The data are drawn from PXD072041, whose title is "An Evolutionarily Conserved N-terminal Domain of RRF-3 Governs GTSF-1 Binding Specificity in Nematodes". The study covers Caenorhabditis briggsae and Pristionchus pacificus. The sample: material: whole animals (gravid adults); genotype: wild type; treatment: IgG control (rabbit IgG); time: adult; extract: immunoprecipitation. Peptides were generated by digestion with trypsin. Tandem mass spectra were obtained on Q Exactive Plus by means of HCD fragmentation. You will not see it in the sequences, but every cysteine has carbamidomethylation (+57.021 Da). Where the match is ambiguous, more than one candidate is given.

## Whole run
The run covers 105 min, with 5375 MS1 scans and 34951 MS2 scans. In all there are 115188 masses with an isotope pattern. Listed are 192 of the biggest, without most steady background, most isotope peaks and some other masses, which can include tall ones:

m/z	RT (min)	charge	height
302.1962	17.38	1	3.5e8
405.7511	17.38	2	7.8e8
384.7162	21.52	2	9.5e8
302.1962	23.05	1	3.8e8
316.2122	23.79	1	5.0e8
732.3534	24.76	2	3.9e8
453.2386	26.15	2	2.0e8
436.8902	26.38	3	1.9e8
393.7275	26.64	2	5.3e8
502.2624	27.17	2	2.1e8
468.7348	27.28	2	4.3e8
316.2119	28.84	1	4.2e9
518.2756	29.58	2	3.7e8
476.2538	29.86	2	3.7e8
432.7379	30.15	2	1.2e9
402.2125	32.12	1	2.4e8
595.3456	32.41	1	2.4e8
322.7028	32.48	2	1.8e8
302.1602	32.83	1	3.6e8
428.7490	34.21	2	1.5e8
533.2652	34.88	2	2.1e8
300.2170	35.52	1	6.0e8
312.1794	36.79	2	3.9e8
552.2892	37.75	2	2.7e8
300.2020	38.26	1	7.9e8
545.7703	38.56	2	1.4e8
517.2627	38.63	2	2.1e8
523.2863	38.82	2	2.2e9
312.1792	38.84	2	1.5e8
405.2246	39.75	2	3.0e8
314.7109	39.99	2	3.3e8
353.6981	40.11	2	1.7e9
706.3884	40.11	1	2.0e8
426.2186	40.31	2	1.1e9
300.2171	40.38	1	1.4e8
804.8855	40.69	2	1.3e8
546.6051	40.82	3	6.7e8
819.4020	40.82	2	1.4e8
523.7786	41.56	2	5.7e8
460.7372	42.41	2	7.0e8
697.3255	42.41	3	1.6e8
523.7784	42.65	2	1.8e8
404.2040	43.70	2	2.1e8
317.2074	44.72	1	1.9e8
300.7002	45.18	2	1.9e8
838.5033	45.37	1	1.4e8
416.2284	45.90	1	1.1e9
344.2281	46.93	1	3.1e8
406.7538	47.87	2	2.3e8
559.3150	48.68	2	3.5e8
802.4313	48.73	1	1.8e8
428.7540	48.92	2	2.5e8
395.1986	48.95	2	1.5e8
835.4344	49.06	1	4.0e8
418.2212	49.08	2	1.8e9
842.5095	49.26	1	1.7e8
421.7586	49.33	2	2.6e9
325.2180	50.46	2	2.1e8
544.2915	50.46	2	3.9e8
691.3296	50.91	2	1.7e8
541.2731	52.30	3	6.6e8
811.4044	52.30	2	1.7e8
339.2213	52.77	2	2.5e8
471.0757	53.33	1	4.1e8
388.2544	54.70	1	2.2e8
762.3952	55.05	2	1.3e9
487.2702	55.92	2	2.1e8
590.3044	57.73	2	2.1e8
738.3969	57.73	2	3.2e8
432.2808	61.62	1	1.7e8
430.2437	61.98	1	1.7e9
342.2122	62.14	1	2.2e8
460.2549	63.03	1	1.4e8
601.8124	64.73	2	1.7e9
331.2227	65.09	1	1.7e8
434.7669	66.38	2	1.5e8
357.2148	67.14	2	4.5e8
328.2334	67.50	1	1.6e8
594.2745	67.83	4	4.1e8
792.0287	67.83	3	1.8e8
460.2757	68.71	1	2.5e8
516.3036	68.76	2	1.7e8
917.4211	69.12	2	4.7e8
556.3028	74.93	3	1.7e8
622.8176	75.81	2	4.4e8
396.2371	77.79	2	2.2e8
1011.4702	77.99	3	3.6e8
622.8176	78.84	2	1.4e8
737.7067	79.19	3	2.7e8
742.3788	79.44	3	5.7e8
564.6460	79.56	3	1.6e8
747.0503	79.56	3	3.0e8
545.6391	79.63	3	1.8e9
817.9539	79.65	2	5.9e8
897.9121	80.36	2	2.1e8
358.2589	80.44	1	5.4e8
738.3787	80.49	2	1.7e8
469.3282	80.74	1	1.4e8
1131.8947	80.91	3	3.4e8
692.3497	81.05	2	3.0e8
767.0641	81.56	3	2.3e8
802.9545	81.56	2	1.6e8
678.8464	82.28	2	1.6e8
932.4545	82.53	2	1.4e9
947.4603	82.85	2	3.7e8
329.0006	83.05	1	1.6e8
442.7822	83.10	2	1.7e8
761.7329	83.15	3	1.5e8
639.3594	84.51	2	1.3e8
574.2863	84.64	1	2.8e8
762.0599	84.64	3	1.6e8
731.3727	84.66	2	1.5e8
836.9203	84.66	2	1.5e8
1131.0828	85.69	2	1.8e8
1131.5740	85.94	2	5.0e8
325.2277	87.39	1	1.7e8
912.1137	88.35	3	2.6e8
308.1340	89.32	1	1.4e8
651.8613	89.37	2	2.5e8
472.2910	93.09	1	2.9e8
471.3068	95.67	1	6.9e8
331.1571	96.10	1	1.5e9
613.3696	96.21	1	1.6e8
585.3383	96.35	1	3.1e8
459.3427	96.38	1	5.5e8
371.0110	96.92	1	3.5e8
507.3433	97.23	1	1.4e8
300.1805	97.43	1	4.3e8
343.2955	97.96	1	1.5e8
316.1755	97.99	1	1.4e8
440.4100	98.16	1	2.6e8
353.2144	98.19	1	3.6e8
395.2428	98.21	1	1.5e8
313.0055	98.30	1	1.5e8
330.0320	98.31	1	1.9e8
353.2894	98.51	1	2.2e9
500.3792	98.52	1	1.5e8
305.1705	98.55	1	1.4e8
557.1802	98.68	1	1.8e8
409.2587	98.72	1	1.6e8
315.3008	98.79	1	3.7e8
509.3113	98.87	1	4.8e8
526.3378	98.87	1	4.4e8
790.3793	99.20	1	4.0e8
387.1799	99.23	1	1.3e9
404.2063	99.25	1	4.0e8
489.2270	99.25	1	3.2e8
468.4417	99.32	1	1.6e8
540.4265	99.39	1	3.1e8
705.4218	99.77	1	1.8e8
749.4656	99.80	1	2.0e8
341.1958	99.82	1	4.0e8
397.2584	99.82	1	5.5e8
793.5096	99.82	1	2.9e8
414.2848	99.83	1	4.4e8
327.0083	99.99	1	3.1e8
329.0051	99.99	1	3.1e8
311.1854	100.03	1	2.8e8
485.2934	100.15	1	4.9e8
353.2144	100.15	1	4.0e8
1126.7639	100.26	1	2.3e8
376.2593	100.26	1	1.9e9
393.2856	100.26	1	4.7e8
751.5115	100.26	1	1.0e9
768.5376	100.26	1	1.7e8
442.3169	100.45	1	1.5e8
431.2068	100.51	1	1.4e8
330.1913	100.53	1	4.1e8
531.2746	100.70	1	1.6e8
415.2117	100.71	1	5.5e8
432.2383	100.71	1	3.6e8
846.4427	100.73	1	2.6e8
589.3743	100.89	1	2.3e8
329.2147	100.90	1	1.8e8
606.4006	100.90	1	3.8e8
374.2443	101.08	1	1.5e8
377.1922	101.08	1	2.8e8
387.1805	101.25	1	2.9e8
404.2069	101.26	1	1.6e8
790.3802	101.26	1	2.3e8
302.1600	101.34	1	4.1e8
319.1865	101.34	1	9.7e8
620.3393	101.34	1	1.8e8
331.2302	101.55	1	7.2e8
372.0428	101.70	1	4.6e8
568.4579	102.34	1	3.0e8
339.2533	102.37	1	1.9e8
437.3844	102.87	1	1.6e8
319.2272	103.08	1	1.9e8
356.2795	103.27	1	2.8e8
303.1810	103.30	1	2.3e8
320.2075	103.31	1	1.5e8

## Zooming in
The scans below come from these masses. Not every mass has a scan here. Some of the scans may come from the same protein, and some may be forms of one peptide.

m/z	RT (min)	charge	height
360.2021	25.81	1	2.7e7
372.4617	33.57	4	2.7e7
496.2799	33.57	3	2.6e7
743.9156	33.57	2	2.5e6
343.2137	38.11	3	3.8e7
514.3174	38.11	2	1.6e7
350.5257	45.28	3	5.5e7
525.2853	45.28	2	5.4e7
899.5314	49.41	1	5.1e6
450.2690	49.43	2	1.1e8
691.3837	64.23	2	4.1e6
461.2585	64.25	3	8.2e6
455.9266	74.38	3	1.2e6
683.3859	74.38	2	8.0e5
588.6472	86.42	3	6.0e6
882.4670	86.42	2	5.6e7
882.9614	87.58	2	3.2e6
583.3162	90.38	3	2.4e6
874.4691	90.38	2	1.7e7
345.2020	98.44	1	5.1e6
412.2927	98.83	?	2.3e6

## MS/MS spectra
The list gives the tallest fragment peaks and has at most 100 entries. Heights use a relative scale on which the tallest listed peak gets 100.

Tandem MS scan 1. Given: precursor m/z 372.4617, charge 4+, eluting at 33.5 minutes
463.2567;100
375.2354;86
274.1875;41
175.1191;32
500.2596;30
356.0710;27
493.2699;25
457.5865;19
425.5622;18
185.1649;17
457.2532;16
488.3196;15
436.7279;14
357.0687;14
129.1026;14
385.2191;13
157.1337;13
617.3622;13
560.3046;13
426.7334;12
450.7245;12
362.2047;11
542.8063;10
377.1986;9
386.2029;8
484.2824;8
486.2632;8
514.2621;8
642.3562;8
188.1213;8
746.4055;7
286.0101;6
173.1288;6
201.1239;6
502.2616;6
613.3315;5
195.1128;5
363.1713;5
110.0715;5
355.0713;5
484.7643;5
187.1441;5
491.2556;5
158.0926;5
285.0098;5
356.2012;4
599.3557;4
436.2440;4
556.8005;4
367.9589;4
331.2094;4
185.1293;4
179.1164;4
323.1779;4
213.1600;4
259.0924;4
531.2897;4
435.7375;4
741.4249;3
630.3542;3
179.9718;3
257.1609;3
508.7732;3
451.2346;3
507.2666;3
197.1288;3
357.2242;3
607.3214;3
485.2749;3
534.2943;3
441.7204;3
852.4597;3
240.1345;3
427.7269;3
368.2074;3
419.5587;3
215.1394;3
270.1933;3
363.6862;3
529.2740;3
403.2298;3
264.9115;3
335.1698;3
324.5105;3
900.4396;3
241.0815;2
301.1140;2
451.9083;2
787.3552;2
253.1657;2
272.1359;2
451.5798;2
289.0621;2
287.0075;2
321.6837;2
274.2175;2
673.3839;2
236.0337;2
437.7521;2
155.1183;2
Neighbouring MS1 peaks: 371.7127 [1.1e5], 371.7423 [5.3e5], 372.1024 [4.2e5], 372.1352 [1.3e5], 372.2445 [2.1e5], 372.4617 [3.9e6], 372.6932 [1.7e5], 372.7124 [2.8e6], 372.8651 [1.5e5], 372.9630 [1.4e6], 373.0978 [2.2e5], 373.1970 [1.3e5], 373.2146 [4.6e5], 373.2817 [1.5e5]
Matched peaks: y(1)-NH3 (158.0926); internal-TV-CO (173.1288); y(1) (175.1191); y(3)-H2O++ (179.1164); a(2) (185.1649); internal-IT-CO (187.1441); y(3)++ (188.1213); internal-IT-H2O (197.1288); internal-TV (201.1239); b(2) (213.1600); internal-IT (215.1394); internal-EE-H2O (241.0815); y(2)-NH3 (257.1609); internal-EE (259.0924); internal-IR (270.1933); internal-RD (272.1359); y(2) (274.1875); y(3)-H2O (357.2242); parent-H2O++++ (367.9589); parent-NH3++++ (368.2074); y(3) (375.2354); internal-IRD (385.2191); y(10)+++ (425.5622); b(7)-H2O++ (426.7334); b(7)++ (435.7375); y(7)++ (437.7521); y(11)+++ (463.2567); y(4) (488.3196); b(8)-H2O++ (491.2556); y(8)-H2O++ (493.2699); b(8)++ (500.2596); internal-IRDE (514.2621); internal-RDEK (529.2740); b(9)++ (556.8005); y(5)-H2O (599.3557); b(10)++ (607.3214); b(5) (613.3315); y(5) (617.3622); b(6) (741.4249); y(6) (746.4055); b(7)-H2O (852.4597)
Top candidate: VIRDEKEEITVR
Chance of being right: 99%
From: Vit-6 (WBGene00278499, A0A2A6BXK3, Pristionchus pacificus)

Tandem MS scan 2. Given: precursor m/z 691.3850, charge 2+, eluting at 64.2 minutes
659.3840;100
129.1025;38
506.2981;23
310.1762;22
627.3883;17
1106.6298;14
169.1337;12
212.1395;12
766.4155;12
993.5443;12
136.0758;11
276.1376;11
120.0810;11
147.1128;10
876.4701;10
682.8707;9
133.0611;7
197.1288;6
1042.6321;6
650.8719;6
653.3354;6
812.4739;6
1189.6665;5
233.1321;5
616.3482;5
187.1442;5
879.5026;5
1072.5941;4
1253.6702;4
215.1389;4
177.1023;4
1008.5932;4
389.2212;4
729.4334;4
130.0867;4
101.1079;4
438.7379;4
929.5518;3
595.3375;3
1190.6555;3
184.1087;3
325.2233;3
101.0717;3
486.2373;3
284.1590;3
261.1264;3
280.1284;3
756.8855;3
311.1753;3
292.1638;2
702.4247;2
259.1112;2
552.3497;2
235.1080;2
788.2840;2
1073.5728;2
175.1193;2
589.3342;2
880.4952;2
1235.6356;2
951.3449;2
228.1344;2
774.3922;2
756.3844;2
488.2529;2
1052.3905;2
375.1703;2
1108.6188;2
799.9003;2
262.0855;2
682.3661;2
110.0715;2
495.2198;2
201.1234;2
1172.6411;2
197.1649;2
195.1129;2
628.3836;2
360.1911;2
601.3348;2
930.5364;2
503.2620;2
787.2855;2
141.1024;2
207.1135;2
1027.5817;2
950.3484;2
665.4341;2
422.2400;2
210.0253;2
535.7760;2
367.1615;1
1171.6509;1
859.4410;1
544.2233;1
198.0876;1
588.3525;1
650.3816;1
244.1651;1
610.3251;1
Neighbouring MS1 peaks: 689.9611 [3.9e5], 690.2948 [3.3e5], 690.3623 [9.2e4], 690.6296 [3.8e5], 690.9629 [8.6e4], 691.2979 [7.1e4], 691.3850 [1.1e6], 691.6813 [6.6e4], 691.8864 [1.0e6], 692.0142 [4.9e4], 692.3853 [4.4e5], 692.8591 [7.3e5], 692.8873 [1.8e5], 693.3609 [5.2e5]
Matched peaks: a(1) (101.1079); y(1)-H2O (129.1025); y(1)-NH3 (130.0867); immonium Y (136.0758); y(1) (147.1128); b(2)-CH4SO (212.1395); b(2)-NH3 (259.1112); b(2) (276.1376); y(2)-H2O (292.1638); y(2) (310.1762); b(3)-CH4SO (325.2233); internal-PVY (360.1911); internal-M(+15.99)IN (375.1703); b(3) (389.2212); b(7)++ (438.7379); b(4)-NH3 (486.2373); internal-M(+15.99)INI (488.2529); b(4) (503.2620); y(4) (506.2981); b(5)-CH4SO (552.3497); a(5) (588.3525); y(5)-CH4SO (589.3342); b(5) (616.3482); y(5) (653.3354); parent-CH4SO++ (659.3840); b(6)-CH4SO (665.4341); parent-NH3++ (682.8707); b(6) (729.4334); y(6) (766.4155); b(7)-CH4SO (812.4739); b(7)-NH3 (859.4410); b(7) (876.4701); y(7) (879.5026); y(8)-CH4SO (929.5518); y(8) (993.5443); b(9)-CH4SO (1008.5932); y(9)-CH4SO (1042.6321); b(9) (1072.5941); y(9) (1106.6298); b(10)-CH4SO (1171.6509); y(10)-CH4SO (1189.6665); y(10) (1253.6702)
Top candidate: KM(+15.99)INILM(+15.99)PVYK
Chance of being right: 99%
From: Vit-6 (WBGene00278499, A0A2A6BXK3, Pristionchus pacificus)

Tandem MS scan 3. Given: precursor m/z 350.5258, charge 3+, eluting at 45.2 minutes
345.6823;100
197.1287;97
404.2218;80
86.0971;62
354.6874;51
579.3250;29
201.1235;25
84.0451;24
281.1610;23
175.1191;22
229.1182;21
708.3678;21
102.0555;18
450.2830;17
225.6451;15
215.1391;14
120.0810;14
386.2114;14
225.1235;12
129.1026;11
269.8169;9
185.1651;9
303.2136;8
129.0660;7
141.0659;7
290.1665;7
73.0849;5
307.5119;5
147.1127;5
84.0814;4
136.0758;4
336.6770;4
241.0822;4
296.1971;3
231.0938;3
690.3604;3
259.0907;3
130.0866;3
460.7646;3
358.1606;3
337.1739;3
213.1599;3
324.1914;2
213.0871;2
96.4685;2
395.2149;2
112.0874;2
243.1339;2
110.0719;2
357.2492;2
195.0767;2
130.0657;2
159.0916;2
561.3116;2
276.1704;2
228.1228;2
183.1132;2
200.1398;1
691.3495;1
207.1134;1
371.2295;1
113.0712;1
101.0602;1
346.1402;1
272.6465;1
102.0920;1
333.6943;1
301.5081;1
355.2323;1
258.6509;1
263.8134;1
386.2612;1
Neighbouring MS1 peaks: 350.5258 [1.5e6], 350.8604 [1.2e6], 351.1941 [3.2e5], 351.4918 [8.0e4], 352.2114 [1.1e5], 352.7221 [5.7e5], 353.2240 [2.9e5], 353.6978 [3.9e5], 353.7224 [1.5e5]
Matched peaks: immonium E-H2O (84.0451); immonium K-NH3 (84.0814); immonium L/I (86.0971); a(1) (102.0555); immonium R-NH3 (112.0874); immonium F (120.0810); y(1) (175.1191); internal-LV-CO (185.1651); internal-VE-CO (201.1235); internal-LV (213.1599); a(2) (215.1391); b(2)-H2O (225.1235); y(3)++ (225.6451); internal-VE (229.1182); internal-EE-H2O (241.0822); b(2) (243.1339); internal-EE (259.0907); y(6)+++ (269.8169); internal-FK (276.1704); y(4)-H2O++ (281.1610); y(4)++ (290.1665); y(2) (303.2136); y(7)+++ (307.5119); b(3)-H2O (324.1914); y(5)-H2O++ (345.6823); y(5)++ (354.6874); internal-VEE (358.1606); y(6)-H2O++ (395.2149); y(6)++ (404.2218); y(3) (450.2830); y(7)++ (460.7646); y(4)-H2O (561.3116); y(4) (579.3250); y(5)-H2O (690.3604); y(5) (708.3678)
Top candidate: ELVEEFKR
Chance of being right: 99%
From: Vit-6 (WBGene00278499, A0A2A6BXK3, Pristionchus pacificus)

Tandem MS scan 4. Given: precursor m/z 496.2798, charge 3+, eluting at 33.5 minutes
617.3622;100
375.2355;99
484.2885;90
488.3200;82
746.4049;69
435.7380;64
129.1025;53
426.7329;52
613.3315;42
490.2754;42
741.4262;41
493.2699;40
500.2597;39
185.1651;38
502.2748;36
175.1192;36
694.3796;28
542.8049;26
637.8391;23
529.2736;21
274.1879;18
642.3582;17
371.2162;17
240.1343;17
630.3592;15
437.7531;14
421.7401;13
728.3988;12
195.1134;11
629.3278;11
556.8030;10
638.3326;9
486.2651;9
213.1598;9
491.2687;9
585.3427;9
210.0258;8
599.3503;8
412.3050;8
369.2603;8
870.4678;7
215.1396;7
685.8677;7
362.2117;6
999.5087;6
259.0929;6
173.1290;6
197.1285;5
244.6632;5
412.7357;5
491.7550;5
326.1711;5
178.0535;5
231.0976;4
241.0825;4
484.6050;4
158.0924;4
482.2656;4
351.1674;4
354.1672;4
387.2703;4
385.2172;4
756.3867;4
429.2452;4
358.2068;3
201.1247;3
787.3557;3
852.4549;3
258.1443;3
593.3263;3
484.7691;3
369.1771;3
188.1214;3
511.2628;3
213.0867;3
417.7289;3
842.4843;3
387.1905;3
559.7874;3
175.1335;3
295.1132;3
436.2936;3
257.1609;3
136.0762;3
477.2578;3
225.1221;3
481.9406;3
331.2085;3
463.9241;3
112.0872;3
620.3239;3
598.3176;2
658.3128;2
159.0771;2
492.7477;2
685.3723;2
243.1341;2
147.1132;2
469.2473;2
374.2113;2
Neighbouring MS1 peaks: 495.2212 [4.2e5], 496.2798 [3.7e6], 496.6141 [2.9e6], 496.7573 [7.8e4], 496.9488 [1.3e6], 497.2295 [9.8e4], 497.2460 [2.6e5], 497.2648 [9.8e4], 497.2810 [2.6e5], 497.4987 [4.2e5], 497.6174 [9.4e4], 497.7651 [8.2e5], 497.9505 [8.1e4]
The same neutral mass as scan 1, in a different charge state and at about the same time. The peaks in common include that scan's y(1), y(2), y(3), y(3)++, y(4), y(5), y(6) and y(7)++.
Matched peaks: immonium R-NH3 (112.0872); y(1)-NH3 (158.0924); internal-TV-CO (173.1290); y(1) (175.1192); a(2) (185.1651); y(3)++ (188.1214); internal-IT-H2O (197.1285); internal-TV (201.1247); b(2) (213.1598); internal-IT (215.1396); internal-EI-H2O (225.1221); internal-EE-CO (231.0976); internal-EK-H2O (240.1343); internal-EE-H2O (241.0825); internal-EI (243.1341); y(4)++ (244.6632); y(2)-NH3 (257.1609); internal-EK (258.1443); internal-EE (259.0929); y(2) (274.1879); y(3)-NH3 (358.2068); b(6)-H2O++ (362.2117); internal-EKE-H2O (369.1771); b(3) (369.2603); b(6)++ (371.2162); y(3) (375.2355); internal-IRD (385.2172); internal-EKE (387.1905); b(7)-H2O++ (426.7329); y(7)-NH3++ (429.2452); b(7)++ (435.7380); y(7)++ (437.7531); b(4) (484.2885); y(4) (488.3200); parent-H2O+++ (490.2754); y(8)-H2O++ (493.2699); b(8)++ (500.2597); y(8)++ (502.2748); internal-RDEK (529.2736); b(9)++ (556.8030); y(9)++ (559.7874); b(10)-H2O++ (598.3176); y(5)-H2O (599.3503); b(5) (613.3315); y(5) (617.3622); y(10)-NH3++ (629.3278); y(10)++ (637.8391); y(11)-H2O++ (685.3723); y(11)-NH3++ (685.8677); y(11)++ (694.3796); y(6)-H2O (728.3988); b(6) (741.4262); y(6) (746.4049); b(7)-H2O (852.4549); b(7) (870.4678); b(8) (999.5087)
Top candidate: VIRDEKEEITVR
Chance of being right: 99%
From: Vit-6 (WBGene00278499, A0A2A6BXK3, Pristionchus pacificus)

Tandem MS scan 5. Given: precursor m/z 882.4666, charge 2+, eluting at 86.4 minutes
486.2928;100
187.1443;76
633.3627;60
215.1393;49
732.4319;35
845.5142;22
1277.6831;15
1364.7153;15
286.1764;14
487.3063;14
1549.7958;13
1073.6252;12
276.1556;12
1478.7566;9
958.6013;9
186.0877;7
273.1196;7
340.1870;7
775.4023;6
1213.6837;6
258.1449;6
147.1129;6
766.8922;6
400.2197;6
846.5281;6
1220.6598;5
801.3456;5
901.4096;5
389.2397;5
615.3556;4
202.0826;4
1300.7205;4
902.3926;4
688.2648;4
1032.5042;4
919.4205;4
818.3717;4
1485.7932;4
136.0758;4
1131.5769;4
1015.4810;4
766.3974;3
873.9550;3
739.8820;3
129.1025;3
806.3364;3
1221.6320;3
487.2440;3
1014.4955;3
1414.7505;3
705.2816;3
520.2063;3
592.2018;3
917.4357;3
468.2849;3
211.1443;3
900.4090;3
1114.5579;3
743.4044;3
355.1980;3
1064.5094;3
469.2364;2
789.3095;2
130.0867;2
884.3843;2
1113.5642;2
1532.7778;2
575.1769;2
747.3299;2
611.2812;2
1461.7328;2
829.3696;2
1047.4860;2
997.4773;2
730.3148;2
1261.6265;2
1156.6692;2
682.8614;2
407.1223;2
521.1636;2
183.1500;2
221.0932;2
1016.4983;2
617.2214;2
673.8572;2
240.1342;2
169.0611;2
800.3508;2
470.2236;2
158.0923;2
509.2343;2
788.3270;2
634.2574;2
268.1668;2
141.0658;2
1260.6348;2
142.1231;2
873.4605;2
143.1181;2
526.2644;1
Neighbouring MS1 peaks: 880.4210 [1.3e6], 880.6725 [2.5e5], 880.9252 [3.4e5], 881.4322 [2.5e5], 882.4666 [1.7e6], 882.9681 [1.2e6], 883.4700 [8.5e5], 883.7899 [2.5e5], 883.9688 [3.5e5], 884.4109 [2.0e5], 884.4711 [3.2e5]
Matched peaks: y(1)-H2O (129.1025); y(1)-NH3 (130.0867); y(1) (147.1129); internal-AN-CO (158.0923); internal-PL-CO (183.1500); internal-AN (186.0877); a(2) (187.1443); internal-NS (202.0826); internal-PL (211.1443); b(2) (215.1393); y(2)-H2O (258.1449); b(3)-H2O (268.1668); internal-ANS (273.1196); y(2) (276.1556); b(3) (286.1764); internal-PLE (340.1870); y(3) (389.2397); b(4) (400.2197); internal-SGM(+15.99)D (407.1223); y(4)-H2O (468.2849); b(5)-H2O (469.2364); b(5)-NH3 (470.2236); y(4) (486.2928); b(6)-H2O (526.2644); y(5)-H2O (615.3556); y(5) (633.3627); y(12)-H2O++ (673.8572); y(12)++ (682.8614); y(6) (732.4319); y(13)++ (739.8820); y(14)-CH4SO++ (743.4044); y(14)-H2O++ (766.3974); y(14)-NH3++ (766.8922); y(14)++ (775.4023); b(8)-H2O (788.3270); b(8)-NH3 (789.3095); b(8) (806.3364); y(7) (845.5142); parent-H2O++ (873.4605); parent-NH3++ (873.9550); b(9)-H2O (901.4096); b(9)-NH3 (902.3926); b(9) (919.4205); y(8) (958.6013); b(10)-H2O (1014.4955); b(10)-NH3 (1015.4810); b(10) (1032.5042); y(9) (1073.6252); b(11)-H2O (1113.5642); b(11)-H2O iso1 (1114.5579); b(11) (1131.5769); y(10)-CH4SO (1156.6692); y(11)-CH4SO (1213.6837); y(10) (1220.6598); b(12)-H2O (1260.6348); b(12)-NH3 (1261.6265); y(11) (1277.6831); y(12)-CH4SO (1300.7205); y(12) (1364.7153); y(13)-CH4SO (1414.7505); y(13)-NH3 (1461.7328); y(13) (1478.7566); y(14)-CH4SO (1485.7932); y(14)-NH3 (1532.7778); y(14) (1549.7958)
Top candidate: TIANSGM(+15.99)DLIVFPLEK
Chance of being right: 99%
From: Vit-6 (WBGene00278499, A0A2A6BXK3, Pristionchus pacificus)

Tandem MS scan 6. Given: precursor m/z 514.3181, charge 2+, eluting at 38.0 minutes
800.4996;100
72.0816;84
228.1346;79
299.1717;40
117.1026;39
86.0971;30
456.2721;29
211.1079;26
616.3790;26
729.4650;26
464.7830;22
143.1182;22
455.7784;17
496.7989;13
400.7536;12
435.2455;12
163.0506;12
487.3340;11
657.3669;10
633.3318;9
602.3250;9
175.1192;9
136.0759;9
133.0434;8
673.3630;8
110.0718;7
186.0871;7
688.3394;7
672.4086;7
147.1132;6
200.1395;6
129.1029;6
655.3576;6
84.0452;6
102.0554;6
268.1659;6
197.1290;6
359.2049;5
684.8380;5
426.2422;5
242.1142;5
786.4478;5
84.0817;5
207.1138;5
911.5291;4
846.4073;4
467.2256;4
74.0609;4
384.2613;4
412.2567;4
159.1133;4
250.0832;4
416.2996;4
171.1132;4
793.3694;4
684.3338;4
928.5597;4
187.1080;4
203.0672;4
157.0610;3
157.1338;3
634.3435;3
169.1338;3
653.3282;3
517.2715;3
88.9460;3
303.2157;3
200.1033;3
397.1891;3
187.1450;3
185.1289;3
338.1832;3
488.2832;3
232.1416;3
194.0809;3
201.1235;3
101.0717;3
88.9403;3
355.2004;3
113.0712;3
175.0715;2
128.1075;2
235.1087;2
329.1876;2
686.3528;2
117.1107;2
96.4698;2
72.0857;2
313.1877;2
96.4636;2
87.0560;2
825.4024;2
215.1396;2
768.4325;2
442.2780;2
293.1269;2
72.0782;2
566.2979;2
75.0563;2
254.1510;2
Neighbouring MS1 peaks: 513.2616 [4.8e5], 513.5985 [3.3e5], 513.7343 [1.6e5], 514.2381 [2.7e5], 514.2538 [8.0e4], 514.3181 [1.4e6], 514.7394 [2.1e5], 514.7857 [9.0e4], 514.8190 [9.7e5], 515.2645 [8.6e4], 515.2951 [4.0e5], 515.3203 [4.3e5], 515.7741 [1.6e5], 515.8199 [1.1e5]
Matched peaks: immonium V (72.0816); immonium E-H2O (84.0452); immonium K-NH3 (84.0817); immonium L/I (86.0971); immonium Q (101.0717); immonium E (102.0554); y(1)-H2O (129.1029); y(1) (147.1132); internal-AI-CO (157.1338); internal-AI (185.1289); internal-QA (200.1033); a(2) (200.1395); b(2)-NH3 (211.1079); b(2) (228.1346); b(3) (299.1717); y(2) (303.2157); internal-QAI (313.1877); a(4) (384.2613); y(7)++ (400.7536); b(4) (412.2567); y(3) (416.2996); y(8)-H2O++ (455.7784); y(8)-NH3++ (456.2721); y(8)++ (464.7830); y(4) (487.3340); y(5) (616.3790); y(6) (729.4650); y(7) (800.4996); y(8)-NH3 (911.5291); y(8) (928.5597)
Top candidate: VQAIEALRK
Chance of being right: 99%
From: Vit-6 (WBGene00278499, A0A2A6BXK3, Pristionchus pacificus)

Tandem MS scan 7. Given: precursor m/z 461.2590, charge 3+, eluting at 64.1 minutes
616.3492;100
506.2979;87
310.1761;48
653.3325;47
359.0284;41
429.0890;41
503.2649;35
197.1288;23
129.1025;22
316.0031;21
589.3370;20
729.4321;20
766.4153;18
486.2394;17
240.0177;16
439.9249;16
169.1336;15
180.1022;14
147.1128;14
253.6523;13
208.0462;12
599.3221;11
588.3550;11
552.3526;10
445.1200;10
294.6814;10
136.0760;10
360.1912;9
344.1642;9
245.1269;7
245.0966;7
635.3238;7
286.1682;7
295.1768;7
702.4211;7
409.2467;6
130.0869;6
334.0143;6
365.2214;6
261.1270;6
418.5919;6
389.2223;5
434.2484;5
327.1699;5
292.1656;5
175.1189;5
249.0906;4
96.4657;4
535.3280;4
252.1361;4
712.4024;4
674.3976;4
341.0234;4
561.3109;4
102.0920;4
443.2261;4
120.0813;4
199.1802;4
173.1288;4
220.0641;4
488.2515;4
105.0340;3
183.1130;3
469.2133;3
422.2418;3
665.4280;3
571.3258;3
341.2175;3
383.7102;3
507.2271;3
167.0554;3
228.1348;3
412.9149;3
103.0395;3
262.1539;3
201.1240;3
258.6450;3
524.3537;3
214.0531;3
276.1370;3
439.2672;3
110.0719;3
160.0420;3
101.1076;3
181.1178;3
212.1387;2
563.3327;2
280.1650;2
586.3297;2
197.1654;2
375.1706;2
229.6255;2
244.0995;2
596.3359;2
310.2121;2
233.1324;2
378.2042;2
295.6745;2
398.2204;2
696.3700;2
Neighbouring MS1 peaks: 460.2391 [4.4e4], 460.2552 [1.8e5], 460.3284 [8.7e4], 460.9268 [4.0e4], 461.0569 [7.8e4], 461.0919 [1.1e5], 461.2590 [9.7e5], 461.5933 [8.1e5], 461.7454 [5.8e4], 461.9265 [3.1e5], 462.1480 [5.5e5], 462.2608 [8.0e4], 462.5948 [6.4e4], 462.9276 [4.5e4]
The same neutral mass as scan 2, in a different charge state and at about the same time. Recurring here: that scan's b(4), b(5), b(6), y(1), y(2), y(4), y(5) and y(6).
Matched peaks: a(1) (101.1076); y(1)-H2O (129.1025); y(1)-NH3 (130.0869); immonium Y (136.0760); y(1) (147.1128); internal-PV-CO (169.1336); internal-PV (197.1288); b(2)-CH4SO (212.1387); internal-IN (228.1348); internal-M(+15.99)I-CO (233.1324); internal-M(+15.99)P (245.0966); b(4)++ (252.1361); y(4)++ (253.6523); internal-M(+15.99)I (261.1270); b(2) (276.1370); y(2)-H2O (292.1656); y(2) (310.1761); y(5)++ (327.1699); internal-INI (341.2175); internal-M(+15.99)PV (344.1642); internal-PVY (360.1912); b(6)++ (365.2214); internal-M(+15.99)IN (375.1706); y(6)++ (383.7102); b(3) (389.2223); y(3) (409.2467); b(4)-CH4SO (439.2672); parent-CH4SO+++ (439.9249); b(4)-NH3 (486.2394); internal-M(+15.99)INI (488.2515); b(4) (503.2649); y(4) (506.2979); internal-M(+15.99)PVY (507.2271); b(5)-CH4SO (552.3526); a(5) (588.3550); y(5)-CH4SO (589.3370); b(5)-NH3 (599.3221); b(5) (616.3492); y(5) (653.3325); y(6)-CH4SO (702.4211); b(6)-NH3 (712.4024); b(6) (729.4321); y(6) (766.4153)
Top candidate: KM(+15.99)INILM(+15.99)PVYK
Chance of being right: 99%
From: Vit-6 (WBGene00278499, A0A2A6BXK3, Pristionchus pacificus)

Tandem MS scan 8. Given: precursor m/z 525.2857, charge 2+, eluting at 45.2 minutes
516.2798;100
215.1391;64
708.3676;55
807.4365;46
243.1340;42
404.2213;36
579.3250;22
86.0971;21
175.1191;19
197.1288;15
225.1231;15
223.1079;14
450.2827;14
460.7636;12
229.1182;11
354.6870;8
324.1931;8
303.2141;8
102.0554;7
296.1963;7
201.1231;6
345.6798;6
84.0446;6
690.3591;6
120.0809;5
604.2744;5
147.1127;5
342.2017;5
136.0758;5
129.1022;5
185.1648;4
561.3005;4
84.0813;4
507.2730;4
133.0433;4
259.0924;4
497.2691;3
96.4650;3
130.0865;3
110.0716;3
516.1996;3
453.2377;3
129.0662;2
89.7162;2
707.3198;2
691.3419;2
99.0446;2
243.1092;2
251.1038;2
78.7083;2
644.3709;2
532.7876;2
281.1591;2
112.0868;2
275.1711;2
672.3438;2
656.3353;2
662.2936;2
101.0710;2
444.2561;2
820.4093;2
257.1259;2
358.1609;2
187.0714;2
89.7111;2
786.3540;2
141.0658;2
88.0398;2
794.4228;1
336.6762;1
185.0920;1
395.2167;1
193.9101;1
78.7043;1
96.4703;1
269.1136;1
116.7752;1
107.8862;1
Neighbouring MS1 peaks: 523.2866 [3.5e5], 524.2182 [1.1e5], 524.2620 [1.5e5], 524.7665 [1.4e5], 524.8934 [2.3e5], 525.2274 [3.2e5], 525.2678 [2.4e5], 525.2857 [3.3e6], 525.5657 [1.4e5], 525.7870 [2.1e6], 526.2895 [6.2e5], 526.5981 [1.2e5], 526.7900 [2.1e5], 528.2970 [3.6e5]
The same neutral mass as scan 3, in a different charge state and at about the same time. Shared peaks include scan 3's y(1), y(2), y(3), y(4), y(5), y(5)++, y(6)++ and y(7)++.
Matched peaks: immonium E-H2O (84.0446); immonium K-NH3 (84.0813); immonium L/I (86.0971); a(1) (102.0554); immonium R-NH3 (112.0868); immonium F (120.0809); y(1) (175.1191); internal-VE-CO (201.1231); a(2) (215.1391); b(2)-H2O (225.1231); internal-VE (229.1182); b(2) (243.1340); internal-EE (259.0924); y(4)-H2O++ (281.1591); y(2) (303.2141); b(3)-H2O (324.1931); b(3) (342.2017); y(5)-H2O++ (345.6798); y(5)++ (354.6870); internal-VEE (358.1609); y(6)-H2O++ (395.2167); y(6)++ (404.2213); y(3) (450.2827); b(4)-H2O (453.2377); y(7)++ (460.7636); parent-H2O++ (516.2798); y(4) (579.3250); y(5)-H2O (690.3591); y(5)-NH3 (691.3419); y(5) (708.3676); y(6) (807.4365)
Top candidate: ELVEEFKR
Chance of being right: 99%
From: Vit-6 (WBGene00278499, A0A2A6BXK3, Pristionchus pacificus)

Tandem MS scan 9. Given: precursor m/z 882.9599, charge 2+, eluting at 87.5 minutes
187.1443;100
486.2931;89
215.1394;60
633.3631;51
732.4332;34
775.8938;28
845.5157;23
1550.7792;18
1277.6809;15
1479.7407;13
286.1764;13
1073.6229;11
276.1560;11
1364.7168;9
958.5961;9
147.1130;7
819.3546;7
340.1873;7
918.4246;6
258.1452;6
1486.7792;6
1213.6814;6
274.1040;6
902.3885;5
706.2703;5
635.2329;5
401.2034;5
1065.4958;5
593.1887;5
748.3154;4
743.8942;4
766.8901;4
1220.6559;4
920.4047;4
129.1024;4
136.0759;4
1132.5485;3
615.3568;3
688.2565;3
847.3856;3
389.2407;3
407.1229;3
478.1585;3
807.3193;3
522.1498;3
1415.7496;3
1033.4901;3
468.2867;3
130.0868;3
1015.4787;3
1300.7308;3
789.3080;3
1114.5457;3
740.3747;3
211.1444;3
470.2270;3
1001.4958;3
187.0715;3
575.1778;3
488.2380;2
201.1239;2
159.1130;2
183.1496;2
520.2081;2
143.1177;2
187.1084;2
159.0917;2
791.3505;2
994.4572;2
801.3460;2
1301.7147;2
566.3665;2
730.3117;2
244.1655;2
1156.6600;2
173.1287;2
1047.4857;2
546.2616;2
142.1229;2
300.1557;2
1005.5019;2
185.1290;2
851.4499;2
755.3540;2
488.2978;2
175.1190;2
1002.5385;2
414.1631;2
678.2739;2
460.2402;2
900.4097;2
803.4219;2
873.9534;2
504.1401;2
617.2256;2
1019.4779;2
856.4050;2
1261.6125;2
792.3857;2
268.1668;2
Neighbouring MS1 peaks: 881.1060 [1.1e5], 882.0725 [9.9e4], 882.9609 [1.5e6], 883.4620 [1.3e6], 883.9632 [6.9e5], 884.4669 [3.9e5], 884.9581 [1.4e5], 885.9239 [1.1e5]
Relative to scan 5, this peptide measures about 0.99 Da heavier. Shared peaks include that scan's y(5), y(6), y(7), y(8), y(9), y(10), y(11) and y(12). Moved by the same mass: that scan's b(4) to 401.2034, b(8) to 807.3193, b(9) to 920.4047, b(10) to 1033.4901, b(11) to 1132.5485.
Matched peaks: y(1)-H2O (129.1024); y(1)-NH3 (130.0868); y(1) (147.1130); internal-PL-CO (183.1496); internal-IA (185.1290); internal-AN(+0.98) (187.0715); a(2) (187.1443); internal-PL (211.1444); b(2) (215.1394); y(2)-H2O (258.1452); b(3)-H2O (268.1668); internal-AN(+0.98)S (274.1040); y(2) (276.1560); b(3) (286.1764); internal-IAN(+0.98) (300.1557); internal-PLE (340.1873); y(3) (389.2407); b(4) (401.2034); internal-N(+0.98)SGM(+15.99) (407.1229); a(5) (460.2402); y(4)-H2O (468.2867); b(5)-H2O (470.2270); y(4) (486.2931); b(5) (488.2380); y(5)-H2O (615.3568); y(5) (633.3631); y(6) (732.4332); y(13)++ (740.3747); y(14)-CH4SO++ (743.8942); y(14)-H2O++ (766.8901); y(14)++ (775.8938); b(8)-H2O (789.3080); b(8) (807.3193); y(7) (845.5157); b(9)-CH4SO (856.4050); parent-H2O++ (873.9534); b(9)-H2O (902.3885); b(9) (920.4047); y(8) (958.5961); b(10)-H2O (1015.4787); b(10) (1033.4901); y(9) (1073.6229); b(11)-H2O (1114.5457); b(11) (1132.5485); y(10)-CH4SO (1156.6600); y(11)-CH4SO (1213.6814); y(10) (1220.6559); b(12)-H2O (1261.6125); y(11) (1277.6809); y(12) (1364.7168); y(13)-CH4SO (1415.7496); y(13) (1479.7407); y(14)-CH4SO (1486.7792); y(14) (1550.7792)
Top candidate: TIAN(+0.98)SGM(+15.99)DLIVFPLEK
Chance of being right: 99%
From: Vit-6 (WBGene00278499, A0A2A6BXK3, Pristionchus pacificus)

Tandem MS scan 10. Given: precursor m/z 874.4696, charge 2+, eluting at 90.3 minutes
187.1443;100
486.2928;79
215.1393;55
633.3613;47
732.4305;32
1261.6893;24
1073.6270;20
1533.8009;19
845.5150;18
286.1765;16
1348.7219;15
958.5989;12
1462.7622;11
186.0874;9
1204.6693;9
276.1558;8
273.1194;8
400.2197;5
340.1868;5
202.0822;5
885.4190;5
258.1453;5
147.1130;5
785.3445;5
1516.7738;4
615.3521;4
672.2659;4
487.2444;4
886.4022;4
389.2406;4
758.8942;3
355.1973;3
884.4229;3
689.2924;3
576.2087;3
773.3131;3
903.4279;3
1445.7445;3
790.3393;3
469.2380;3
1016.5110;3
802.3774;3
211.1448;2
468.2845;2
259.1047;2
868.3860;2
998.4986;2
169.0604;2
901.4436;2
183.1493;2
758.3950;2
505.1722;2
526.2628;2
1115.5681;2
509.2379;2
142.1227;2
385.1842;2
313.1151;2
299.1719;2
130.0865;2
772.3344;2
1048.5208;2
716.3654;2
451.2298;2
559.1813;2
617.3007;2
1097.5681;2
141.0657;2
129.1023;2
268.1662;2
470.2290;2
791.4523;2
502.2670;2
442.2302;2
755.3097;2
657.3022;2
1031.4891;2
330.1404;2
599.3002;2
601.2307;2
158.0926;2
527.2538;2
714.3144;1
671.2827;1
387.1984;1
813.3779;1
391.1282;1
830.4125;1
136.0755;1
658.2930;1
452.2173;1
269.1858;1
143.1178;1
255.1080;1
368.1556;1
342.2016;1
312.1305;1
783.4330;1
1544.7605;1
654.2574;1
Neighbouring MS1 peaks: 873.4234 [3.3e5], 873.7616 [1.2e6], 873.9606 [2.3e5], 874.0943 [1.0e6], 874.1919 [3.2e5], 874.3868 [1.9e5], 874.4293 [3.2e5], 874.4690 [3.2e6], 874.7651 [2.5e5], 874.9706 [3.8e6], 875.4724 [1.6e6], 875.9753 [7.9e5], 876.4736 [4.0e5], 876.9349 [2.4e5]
Against scan 5, this peptide measures about 15.99 Da lighter. Shared peaks include scan 5's y(2), y(3), y(4), y(5), y(6), y(7), y(8) and y(9). Shifted by that mass: scan 5's b(8) to 790.3393, b(9) to 903.4279, b(10) to 1016.5110, b(11) to 1115.5681, y(10) to 1204.6693.
Matched peaks: y(1)-H2O (129.1023); y(1)-NH3 (130.0865); y(1) (147.1130); internal-AN-CO (158.0926); internal-PL-CO (183.1493); internal-AN (186.0874); a(2) (187.1443); internal-NS (202.0822); internal-PL (211.1448); b(2) (215.1393); internal-ANS-H2O (255.1080); y(2)-H2O (258.1453); internal-NSG (259.1047); b(3)-H2O (268.1662); internal-ANS (273.1194); y(2) (276.1558); b(3) (286.1765); internal-IAN (299.1719); internal-ANSG (330.1404); internal-PLE (340.1868); internal-DLI (342.2016); y(3) (389.2406); internal-SGMD (391.1282); b(4) (400.2197); y(4)-H2O (468.2845); b(5)-H2O (469.2380); b(5)-NH3 (470.2290); y(4) (486.2928); b(6)-H2O (526.2628); y(5)-H2O (615.3521); y(5) (633.3613); b(7)-H2O (657.3022); b(7)-NH3 (658.2930); y(6) (732.4305); y(14)-H2O++ (758.3950); y(14)-NH3++ (758.8942); b(8)-H2O (772.3344); b(8)-NH3 (773.3131); b(8) (790.3393); y(7) (845.5150); b(9)-H2O (885.4190); b(9)-NH3 (886.4022); b(9) (903.4279); y(8) (958.5989); b(10)-H2O (998.4986); b(10) (1016.5110); y(9) (1073.6270); b(11)-H2O (1097.5681); b(11) (1115.5681); y(10) (1204.6693); y(11) (1261.6893); y(12) (1348.7219); y(13)-NH3 (1445.7445); y(13) (1462.7622); y(14)-NH3 (1516.7738); y(14) (1533.8009)
Top candidate: TIANSGMDLIVFPLEK
Chance of being right: 99%
From: Vit-6 (WBGene00278499, A0A2A6BXK3, Pristionchus pacificus)

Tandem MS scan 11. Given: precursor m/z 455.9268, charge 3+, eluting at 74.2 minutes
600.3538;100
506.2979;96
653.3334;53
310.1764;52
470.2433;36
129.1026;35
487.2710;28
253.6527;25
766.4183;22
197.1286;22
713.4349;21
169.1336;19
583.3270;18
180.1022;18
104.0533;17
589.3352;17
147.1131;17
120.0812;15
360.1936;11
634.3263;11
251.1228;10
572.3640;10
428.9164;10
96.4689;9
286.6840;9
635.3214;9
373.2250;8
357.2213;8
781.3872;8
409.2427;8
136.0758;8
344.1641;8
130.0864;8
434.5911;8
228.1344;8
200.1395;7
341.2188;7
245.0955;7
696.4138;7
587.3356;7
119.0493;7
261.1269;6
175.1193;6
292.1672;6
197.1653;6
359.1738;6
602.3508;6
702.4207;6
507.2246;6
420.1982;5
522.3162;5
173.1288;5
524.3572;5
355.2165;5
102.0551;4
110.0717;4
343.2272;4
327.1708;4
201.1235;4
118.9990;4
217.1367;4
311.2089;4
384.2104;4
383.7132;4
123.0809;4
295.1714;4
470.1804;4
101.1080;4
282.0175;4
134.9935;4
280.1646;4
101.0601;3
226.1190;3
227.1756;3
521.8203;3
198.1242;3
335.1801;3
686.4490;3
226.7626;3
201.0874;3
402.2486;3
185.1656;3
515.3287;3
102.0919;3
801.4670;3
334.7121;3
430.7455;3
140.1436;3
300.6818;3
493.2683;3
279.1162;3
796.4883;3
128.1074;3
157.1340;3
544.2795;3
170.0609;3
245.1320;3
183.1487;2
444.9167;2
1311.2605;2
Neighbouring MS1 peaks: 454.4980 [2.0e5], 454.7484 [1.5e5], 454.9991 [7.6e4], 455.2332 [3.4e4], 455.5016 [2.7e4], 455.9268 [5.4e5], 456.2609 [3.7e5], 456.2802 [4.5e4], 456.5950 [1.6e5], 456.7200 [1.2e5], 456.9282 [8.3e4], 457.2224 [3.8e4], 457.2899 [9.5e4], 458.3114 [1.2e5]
Against scan 7, this peptide measures about 16.00 Da lighter. Shared peaks include that scan's y(2), y(3), y(4), y(4)++, y(5), y(5)++, y(6) and y(6)++. Moved by the same mass, divided by the ion's charge: scan 7's b(3) to 373.2250, b(4) to 487.2710, b(5) to 600.3538, b(6) to 713.4349, b(6)++ to 357.2213.
Matched peaks: a(1) (101.1080); immonium M (104.0533); y(1)-H2O (129.1026); y(1)-NH3 (130.0864); immonium Y (136.0758); y(1) (147.1131); internal-PV-CO (169.1336); internal-PV (197.1286); internal-IN-CO (200.1395); internal-MI-CO (217.1367); internal-IL (227.1756); internal-IN (228.1344); internal-M(+15.99)P (245.0955); internal-MI (245.1320); y(4)++ (253.6527); internal-LM(+15.99) (261.1269); b(5)-NH3++ (292.1672); y(5)-CH4SO++ (295.1714); b(5)++ (300.6818); y(2) (310.1764); y(5)++ (327.1708); internal-INI (341.2188); internal-M(+15.99)PV (344.1641); b(3)-H2O (355.2165); b(6)++ (357.2213); internal-MIN (359.1738); internal-PVY (360.1936); b(3) (373.2250); y(6)++ (383.7132); y(3) (409.2427); b(7)++ (430.7455); parent-CH4SO+++ (434.5911); b(4)-NH3 (470.2433); b(4) (487.2710); y(4) (506.2979); internal-M(+15.99)PVY (507.2246); a(5) (572.3640); b(5)-NH3 (583.3270); y(5)-CH4SO (589.3352); b(5) (600.3538); y(5) (653.3334); b(6)-NH3 (696.4138); y(6)-CH4SO (702.4207); b(6) (713.4349); y(6) (766.4183)
Top candidate: KMINILM(+15.99)PVYK
Chance of being right: 99%
From: Vit-6 (WBGene00278499, A0A2A6BXK3, Pristionchus pacificus)

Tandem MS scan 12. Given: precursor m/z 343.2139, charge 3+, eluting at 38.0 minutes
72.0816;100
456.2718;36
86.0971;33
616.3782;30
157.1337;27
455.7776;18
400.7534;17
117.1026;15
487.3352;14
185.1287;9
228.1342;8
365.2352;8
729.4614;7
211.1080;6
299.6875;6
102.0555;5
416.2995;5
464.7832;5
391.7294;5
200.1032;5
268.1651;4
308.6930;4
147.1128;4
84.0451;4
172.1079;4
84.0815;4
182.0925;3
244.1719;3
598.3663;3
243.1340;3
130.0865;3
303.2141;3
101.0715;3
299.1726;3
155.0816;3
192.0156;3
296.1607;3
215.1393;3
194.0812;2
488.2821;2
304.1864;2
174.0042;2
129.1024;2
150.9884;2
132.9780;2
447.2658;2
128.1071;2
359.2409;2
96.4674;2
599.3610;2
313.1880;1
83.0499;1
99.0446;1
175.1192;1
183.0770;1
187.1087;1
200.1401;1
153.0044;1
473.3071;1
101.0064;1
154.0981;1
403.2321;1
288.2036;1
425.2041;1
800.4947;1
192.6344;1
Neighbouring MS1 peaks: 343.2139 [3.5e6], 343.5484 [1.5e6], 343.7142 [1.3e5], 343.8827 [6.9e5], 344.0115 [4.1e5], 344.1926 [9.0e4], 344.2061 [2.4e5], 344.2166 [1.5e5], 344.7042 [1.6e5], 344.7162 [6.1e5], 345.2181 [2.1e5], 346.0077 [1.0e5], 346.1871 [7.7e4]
The same neutral mass as scan 6, at another charge and at about the same time. Shared peaks include that scan's y(2), y(3), y(4), y(5), y(6), y(7), y(7)++ and y(8)++.
Matched peaks: immonium V (72.0816); immonium E-H2O (84.0451); immonium K-NH3 (84.0815); immonium L/I (86.0971); immonium Q (101.0715); immonium E (102.0555); y(1)-H2O (129.1024); y(1)-NH3 (130.0865); y(1) (147.1128); internal-AI-CO (157.1337); internal-QA-CO (172.1079); internal-AI (185.1287); internal-QA (200.1032); a(2) (200.1401); b(2)-NH3 (211.1080); internal-IE-CO (215.1393); b(2) (228.1342); internal-IE (243.1340); y(4)++ (244.1719); b(3) (299.1726); y(5)-H2O++ (299.6875); y(2) (303.2141); y(5)++ (308.6930); internal-QAI (313.1880); y(6)++ (365.2352); y(7)++ (400.7534); y(3) (416.2995); y(8)-H2O++ (455.7776); y(8)-NH3++ (456.2718); y(8)++ (464.7832); y(4) (487.3352); y(5)-H2O (598.3663); y(5) (616.3782); y(6) (729.4614); y(7) (800.4947)
Top candidate: VQAIEALRK
Chance of being right: 99%
From: Vit-6 (WBGene00278499, A0A2A6BXK3, Pristionchus pacificus)

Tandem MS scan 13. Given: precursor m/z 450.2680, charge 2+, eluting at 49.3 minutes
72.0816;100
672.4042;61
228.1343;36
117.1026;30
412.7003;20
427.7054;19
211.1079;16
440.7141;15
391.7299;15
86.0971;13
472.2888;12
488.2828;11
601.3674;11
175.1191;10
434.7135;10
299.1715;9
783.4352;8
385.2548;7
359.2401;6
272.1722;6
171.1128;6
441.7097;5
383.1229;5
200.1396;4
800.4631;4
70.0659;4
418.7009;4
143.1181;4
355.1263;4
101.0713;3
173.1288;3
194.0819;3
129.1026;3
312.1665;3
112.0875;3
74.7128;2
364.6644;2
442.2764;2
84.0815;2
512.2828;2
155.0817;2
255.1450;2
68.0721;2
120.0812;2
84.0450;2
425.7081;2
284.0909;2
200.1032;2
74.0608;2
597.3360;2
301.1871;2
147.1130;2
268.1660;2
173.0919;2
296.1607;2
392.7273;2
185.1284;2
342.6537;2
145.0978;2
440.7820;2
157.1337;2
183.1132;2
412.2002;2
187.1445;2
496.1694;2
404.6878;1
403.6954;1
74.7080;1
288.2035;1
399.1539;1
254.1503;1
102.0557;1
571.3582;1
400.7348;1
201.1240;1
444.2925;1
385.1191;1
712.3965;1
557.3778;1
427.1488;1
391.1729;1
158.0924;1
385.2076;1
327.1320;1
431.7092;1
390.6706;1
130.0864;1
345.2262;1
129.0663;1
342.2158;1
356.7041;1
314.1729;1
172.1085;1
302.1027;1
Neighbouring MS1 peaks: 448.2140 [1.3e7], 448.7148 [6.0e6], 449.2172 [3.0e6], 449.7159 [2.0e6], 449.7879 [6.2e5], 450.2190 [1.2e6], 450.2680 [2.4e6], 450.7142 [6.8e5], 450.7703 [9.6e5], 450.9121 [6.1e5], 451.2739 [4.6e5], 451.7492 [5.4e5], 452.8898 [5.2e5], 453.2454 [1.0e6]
Compared with scan 12, the neutral mass is about 128.10 Da lighter. Shared peaks include that scan's b(2) and b(3). Moved by the same mass: scan 12's y(2) to 175.1191 (y(1) here), y(3) to 288.2035 (y(2) here), y(4) to 359.2401 (y(3) here), y(5) to 488.2828 (y(4) here), y(6) to 601.3674 (y(5) here).
Matched peaks: immonium V (72.0816); immonium E-H2O (84.0450); immonium L/I (86.0971); immonium Q (101.0713); immonium E (102.0557); immonium R-NH3 (112.0875); internal-AI-CO (157.1337); y(1)-NH3 (158.0924); internal-QA-CO (172.1085); y(1) (175.1191); internal-AI (185.1284); internal-QA (200.1032); a(2) (200.1396); b(2)-NH3 (211.1079); b(2) (228.1343); y(2) (288.2035); internal-AIE-H2O (296.1607); b(3) (299.1715); y(5)++ (301.1871); internal-AIE (314.1729); y(3)-NH3 (342.2158); y(3) (359.2401); internal-AIEA (385.2076); y(7)-H2O++ (391.7299); y(7)++ (400.7348); y(4) (488.2828); y(5) (601.3674); y(6) (672.4042); y(7)-NH3 (783.4352); y(7) (800.4631)
Top candidate: VQAIEALR
Chance of being right: 99%
From: Vit-6 (WBGene00278499, A0A2A6BXK3, Pristionchus pacificus)

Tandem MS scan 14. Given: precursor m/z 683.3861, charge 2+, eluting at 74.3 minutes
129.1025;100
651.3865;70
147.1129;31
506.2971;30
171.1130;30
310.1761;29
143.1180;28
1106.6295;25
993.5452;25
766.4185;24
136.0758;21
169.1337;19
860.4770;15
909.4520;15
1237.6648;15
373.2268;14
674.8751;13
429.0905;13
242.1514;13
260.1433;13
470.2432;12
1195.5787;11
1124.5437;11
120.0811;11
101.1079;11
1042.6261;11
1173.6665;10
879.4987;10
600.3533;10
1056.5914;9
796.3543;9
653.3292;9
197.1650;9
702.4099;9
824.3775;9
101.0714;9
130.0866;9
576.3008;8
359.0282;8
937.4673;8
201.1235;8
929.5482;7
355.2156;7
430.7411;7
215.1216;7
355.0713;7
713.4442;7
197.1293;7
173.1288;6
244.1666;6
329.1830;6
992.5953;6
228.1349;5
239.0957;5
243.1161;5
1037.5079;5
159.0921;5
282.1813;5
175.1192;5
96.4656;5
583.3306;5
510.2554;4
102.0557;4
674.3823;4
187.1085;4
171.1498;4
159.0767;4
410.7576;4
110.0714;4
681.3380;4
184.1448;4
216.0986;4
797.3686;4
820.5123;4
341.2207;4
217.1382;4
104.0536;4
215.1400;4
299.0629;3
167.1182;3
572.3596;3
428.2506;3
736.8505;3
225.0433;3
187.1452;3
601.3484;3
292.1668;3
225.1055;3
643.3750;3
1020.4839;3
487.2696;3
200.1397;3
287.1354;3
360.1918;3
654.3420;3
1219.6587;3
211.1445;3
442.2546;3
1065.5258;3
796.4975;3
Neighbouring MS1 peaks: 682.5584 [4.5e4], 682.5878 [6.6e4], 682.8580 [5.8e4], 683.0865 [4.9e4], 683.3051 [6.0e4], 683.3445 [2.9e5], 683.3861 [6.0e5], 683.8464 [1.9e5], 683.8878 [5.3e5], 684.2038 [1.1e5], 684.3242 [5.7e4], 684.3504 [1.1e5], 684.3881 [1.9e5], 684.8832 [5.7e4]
The same neutral mass as scan 11, at another charge and at about the same time. Recurring here: that scan's b(5), b(6), b(7)++, y(1), y(2), y(4), y(5) and y(6).
Matched peaks: a(1) (101.1079); immonium M (104.0536); y(1)-H2O (129.1025); y(1)-NH3 (130.0866); immonium Y (136.0758); y(1) (147.1129); b(2)-NH3 (243.1161); b(2) (260.1433); b(5)-NH3++ (292.1668); y(2) (310.1761); internal-INI (341.2207); b(3)-H2O (355.2156); internal-PVY (360.1918); b(3) (373.2268); b(7)++ (430.7411); b(4)-NH3 (470.2432); b(4) (487.2696); y(4) (506.2971); a(5) (572.3596); b(5)-NH3 (583.3306); b(5) (600.3533); parent-CH4SO++ (651.3865); y(5) (653.3292); parent-H2O++ (674.3823); parent-NH3++ (674.8751); b(6) (713.4442); y(6) (766.4185); b(7) (860.4770); y(7) (879.4987); y(8)-CH4SO (929.5482); b(9)-CH4SO (992.5953); y(8) (993.5452); y(9)-CH4SO (1042.6261); b(9) (1056.5914); y(9) (1106.6295); y(10)-CH4SO (1173.6665); b(10) (1219.6587); y(10) (1237.6648)
Top candidate: KMINILM(+15.99)PVYK
Chance of being right: 99%
From: Vit-6 (WBGene00278499, A0A2A6BXK3, Pristionchus pacificus)
Probable second peptide in the scan: AVASQLDCNFLK (2+), giving b(2) (171.1130); b(3) (242.1514); b(4) (329.1830); y(5) (681.3380); y(7) (909.4520); y(8) (1037.5079); y(9) (1124.5437); y(10) (1195.5787)

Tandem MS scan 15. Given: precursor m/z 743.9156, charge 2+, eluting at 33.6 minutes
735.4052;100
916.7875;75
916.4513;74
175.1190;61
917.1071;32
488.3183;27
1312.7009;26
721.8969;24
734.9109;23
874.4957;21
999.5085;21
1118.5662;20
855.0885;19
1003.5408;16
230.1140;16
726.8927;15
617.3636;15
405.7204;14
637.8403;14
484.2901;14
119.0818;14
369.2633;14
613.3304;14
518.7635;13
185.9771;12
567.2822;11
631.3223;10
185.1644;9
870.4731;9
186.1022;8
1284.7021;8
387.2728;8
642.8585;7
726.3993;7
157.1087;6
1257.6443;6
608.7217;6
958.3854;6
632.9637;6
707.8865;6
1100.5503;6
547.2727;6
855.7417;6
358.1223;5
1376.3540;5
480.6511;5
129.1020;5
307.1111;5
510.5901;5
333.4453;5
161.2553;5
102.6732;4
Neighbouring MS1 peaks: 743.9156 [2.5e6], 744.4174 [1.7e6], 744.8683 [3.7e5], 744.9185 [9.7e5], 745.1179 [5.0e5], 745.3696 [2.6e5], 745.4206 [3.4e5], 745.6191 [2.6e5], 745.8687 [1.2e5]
Same neutral mass as scan 4, in a different charge state and at about the same time. Shared peaks include that scan's b(4), b(5), b(7), b(8), y(1), y(4), y(5) and y(10)++.
Matched peaks: y(1)-H2O (157.1087); y(1) (175.1190); a(2) (185.1644); b(3) (369.2633); b(4) (484.2901); y(4) (488.3183); b(5) (613.3304); y(5) (617.3636); y(10)++ (637.8403); parent-H2O++ (734.9109); parent-NH3++ (735.4052); b(7) (870.4731); y(7) (874.4957); b(8) (999.5085); y(8) (1003.5408); y(9)-H2O (1100.5503); y(9) (1118.5662); y(10)-NH3 (1257.6443); b(11) (1312.7009)
Top candidate: VIRDEKEEITVR
Chance of being right: 99%
From: Vit-6 (WBGene00278499, A0A2A6BXK3, Pristionchus pacificus)

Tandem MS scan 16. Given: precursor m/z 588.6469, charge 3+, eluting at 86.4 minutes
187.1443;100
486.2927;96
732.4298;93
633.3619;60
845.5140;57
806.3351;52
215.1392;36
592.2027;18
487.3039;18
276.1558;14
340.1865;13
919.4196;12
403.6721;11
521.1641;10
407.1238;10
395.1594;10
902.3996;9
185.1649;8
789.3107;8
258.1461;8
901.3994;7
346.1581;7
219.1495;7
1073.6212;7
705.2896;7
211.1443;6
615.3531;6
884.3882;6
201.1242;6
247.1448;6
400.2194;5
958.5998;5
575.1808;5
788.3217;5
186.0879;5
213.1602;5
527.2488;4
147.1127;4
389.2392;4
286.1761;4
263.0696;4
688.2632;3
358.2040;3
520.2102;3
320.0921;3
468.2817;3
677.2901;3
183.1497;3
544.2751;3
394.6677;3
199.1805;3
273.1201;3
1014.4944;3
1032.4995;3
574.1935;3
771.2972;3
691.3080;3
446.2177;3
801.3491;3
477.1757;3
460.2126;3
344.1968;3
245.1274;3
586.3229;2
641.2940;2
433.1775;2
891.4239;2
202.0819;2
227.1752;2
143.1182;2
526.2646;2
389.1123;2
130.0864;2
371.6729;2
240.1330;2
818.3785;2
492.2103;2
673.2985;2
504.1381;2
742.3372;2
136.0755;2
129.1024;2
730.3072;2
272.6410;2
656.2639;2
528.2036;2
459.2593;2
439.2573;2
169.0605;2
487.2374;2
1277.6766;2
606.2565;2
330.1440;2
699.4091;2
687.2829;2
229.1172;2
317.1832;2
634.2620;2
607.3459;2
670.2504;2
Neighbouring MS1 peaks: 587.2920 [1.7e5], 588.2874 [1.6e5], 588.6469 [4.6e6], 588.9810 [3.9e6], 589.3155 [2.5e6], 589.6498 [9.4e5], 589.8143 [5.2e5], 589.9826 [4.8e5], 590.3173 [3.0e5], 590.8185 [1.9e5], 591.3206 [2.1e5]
The same neutral mass as scan 5, in a different charge state and at about the same time. The peaks in common include that scan's y(3), y(4), y(5), y(6), y(7), y(8), y(9) and y(11).
Matched peaks: y(1)-H2O (129.1024); y(1)-NH3 (130.0864); y(1) (147.1127); internal-PL-CO (183.1497); internal-IV-CO (185.1649); internal-AN (186.0879); a(2) (187.1443); internal-LI-CO (199.1805); internal-DL-CO (201.1242); internal-NS (202.0819); internal-PL (211.1443); internal-IV (213.1602); b(2) (215.1392); internal-VF-CO (219.1495); internal-LI (227.1752); internal-DL (229.1172); internal-FP (245.1274); internal-VF (247.1448); y(2)-H2O (258.1461); internal-M(+15.99)D (263.0696); internal-ANS (273.1201); y(2) (276.1558); b(3) (286.1761); y(5)++ (317.1832); internal-GM(+15.99)D (320.0921); internal-ANSG (330.1440); internal-PLE (340.1865); internal-VFP (344.1968); y(6)-NH3++ (358.2040); y(3) (389.2392); b(4) (400.2194); internal-SGM(+15.99)D (407.1238); internal-GM(+15.99)DL (433.1775); y(4)-H2O (468.2817); y(4) (486.2927); b(6)-H2O (526.2646); b(6)-NH3 (527.2488); b(6) (544.2751); y(5)-H2O (615.3531); y(5) (633.3619); b(7)-H2O (673.2985); b(7) (691.3080); y(6) (732.4298); b(8)-CH4SO (742.3372); b(8)-H2O (788.3217); b(8)-NH3 (789.3107); b(8) (806.3351); y(7) (845.5140); a(9) (891.4239); b(9)-NH3 (902.3996); b(9) (919.4196); y(8) (958.5998); b(10)-H2O (1014.4944); b(10) (1032.4995); y(9) (1073.6212); y(11) (1277.6766)
Top candidate: TIANSGM(+15.99)DLIVFPLEK
Chance of being right: 99%
From: Vit-6 (WBGene00278499, A0A2A6BXK3, Pristionchus pacificus)

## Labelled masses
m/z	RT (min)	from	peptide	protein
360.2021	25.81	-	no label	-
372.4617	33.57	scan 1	VIRDEKEEITVR	Vit-6 (A0A2A6BXK3)
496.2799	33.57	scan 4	VIRDEKEEITVR	Vit-6 (A0A2A6BXK3)
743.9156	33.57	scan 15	VIRDEKEEITVR	Vit-6 (A0A2A6BXK3)
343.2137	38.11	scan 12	VQAIEALRK	Vit-6 (A0A2A6BXK3)
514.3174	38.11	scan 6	VQAIEALRK	Vit-6 (A0A2A6BXK3)
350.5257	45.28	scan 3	ELVEEFKR	Vit-6 (A0A2A6BXK3)
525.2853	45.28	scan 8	ELVEEFKR	Vit-6 (A0A2A6BXK3)
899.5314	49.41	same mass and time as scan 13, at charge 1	VQAIEALR	Vit-6 (A0A2A6BXK3)
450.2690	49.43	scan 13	VQAIEALR	Vit-6 (A0A2A6BXK3)
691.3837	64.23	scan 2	KM(+15.99)INILM(+15.99)PVYK	Vit-6 (A0A2A6BXK3)
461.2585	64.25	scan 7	KM(+15.99)INILM(+15.99)PVYK	Vit-6 (A0A2A6BXK3)
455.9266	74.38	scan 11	KMINILM(+15.99)PVYK	Vit-6 (A0A2A6BXK3)
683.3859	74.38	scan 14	KMINILM(+15.99)PVYK	Vit-6 (A0A2A6BXK3)
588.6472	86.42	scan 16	TIANSGM(+15.99)DLIVFPLEK	Vit-6 (A0A2A6BXK3)
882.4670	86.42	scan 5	TIANSGM(+15.99)DLIVFPLEK	Vit-6 (A0A2A6BXK3)
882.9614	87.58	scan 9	TIAN(+0.98)SGM(+15.99)DLIVFPLEK	Vit-6 (A0A2A6BXK3)
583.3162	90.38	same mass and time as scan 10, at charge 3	TIANSGMDLIVFPLEK	Vit-6 (A0A2A6BXK3)
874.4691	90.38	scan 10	TIANSGMDLIVFPLEK	Vit-6 (A0A2A6BXK3)
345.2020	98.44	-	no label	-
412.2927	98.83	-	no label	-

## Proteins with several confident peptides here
- Scans 1, 2, 3, 4, 5, 6, 7, 8, 9, 10, 11, 12, 13, 14, 15 and 16: 6 peptides of Vit-6 (WBGene00278499, A0A2A6BXK3, Pristionchus pacificus). These scans cover residues 549-556, 569-605 and 613-623 of its 1720 residues.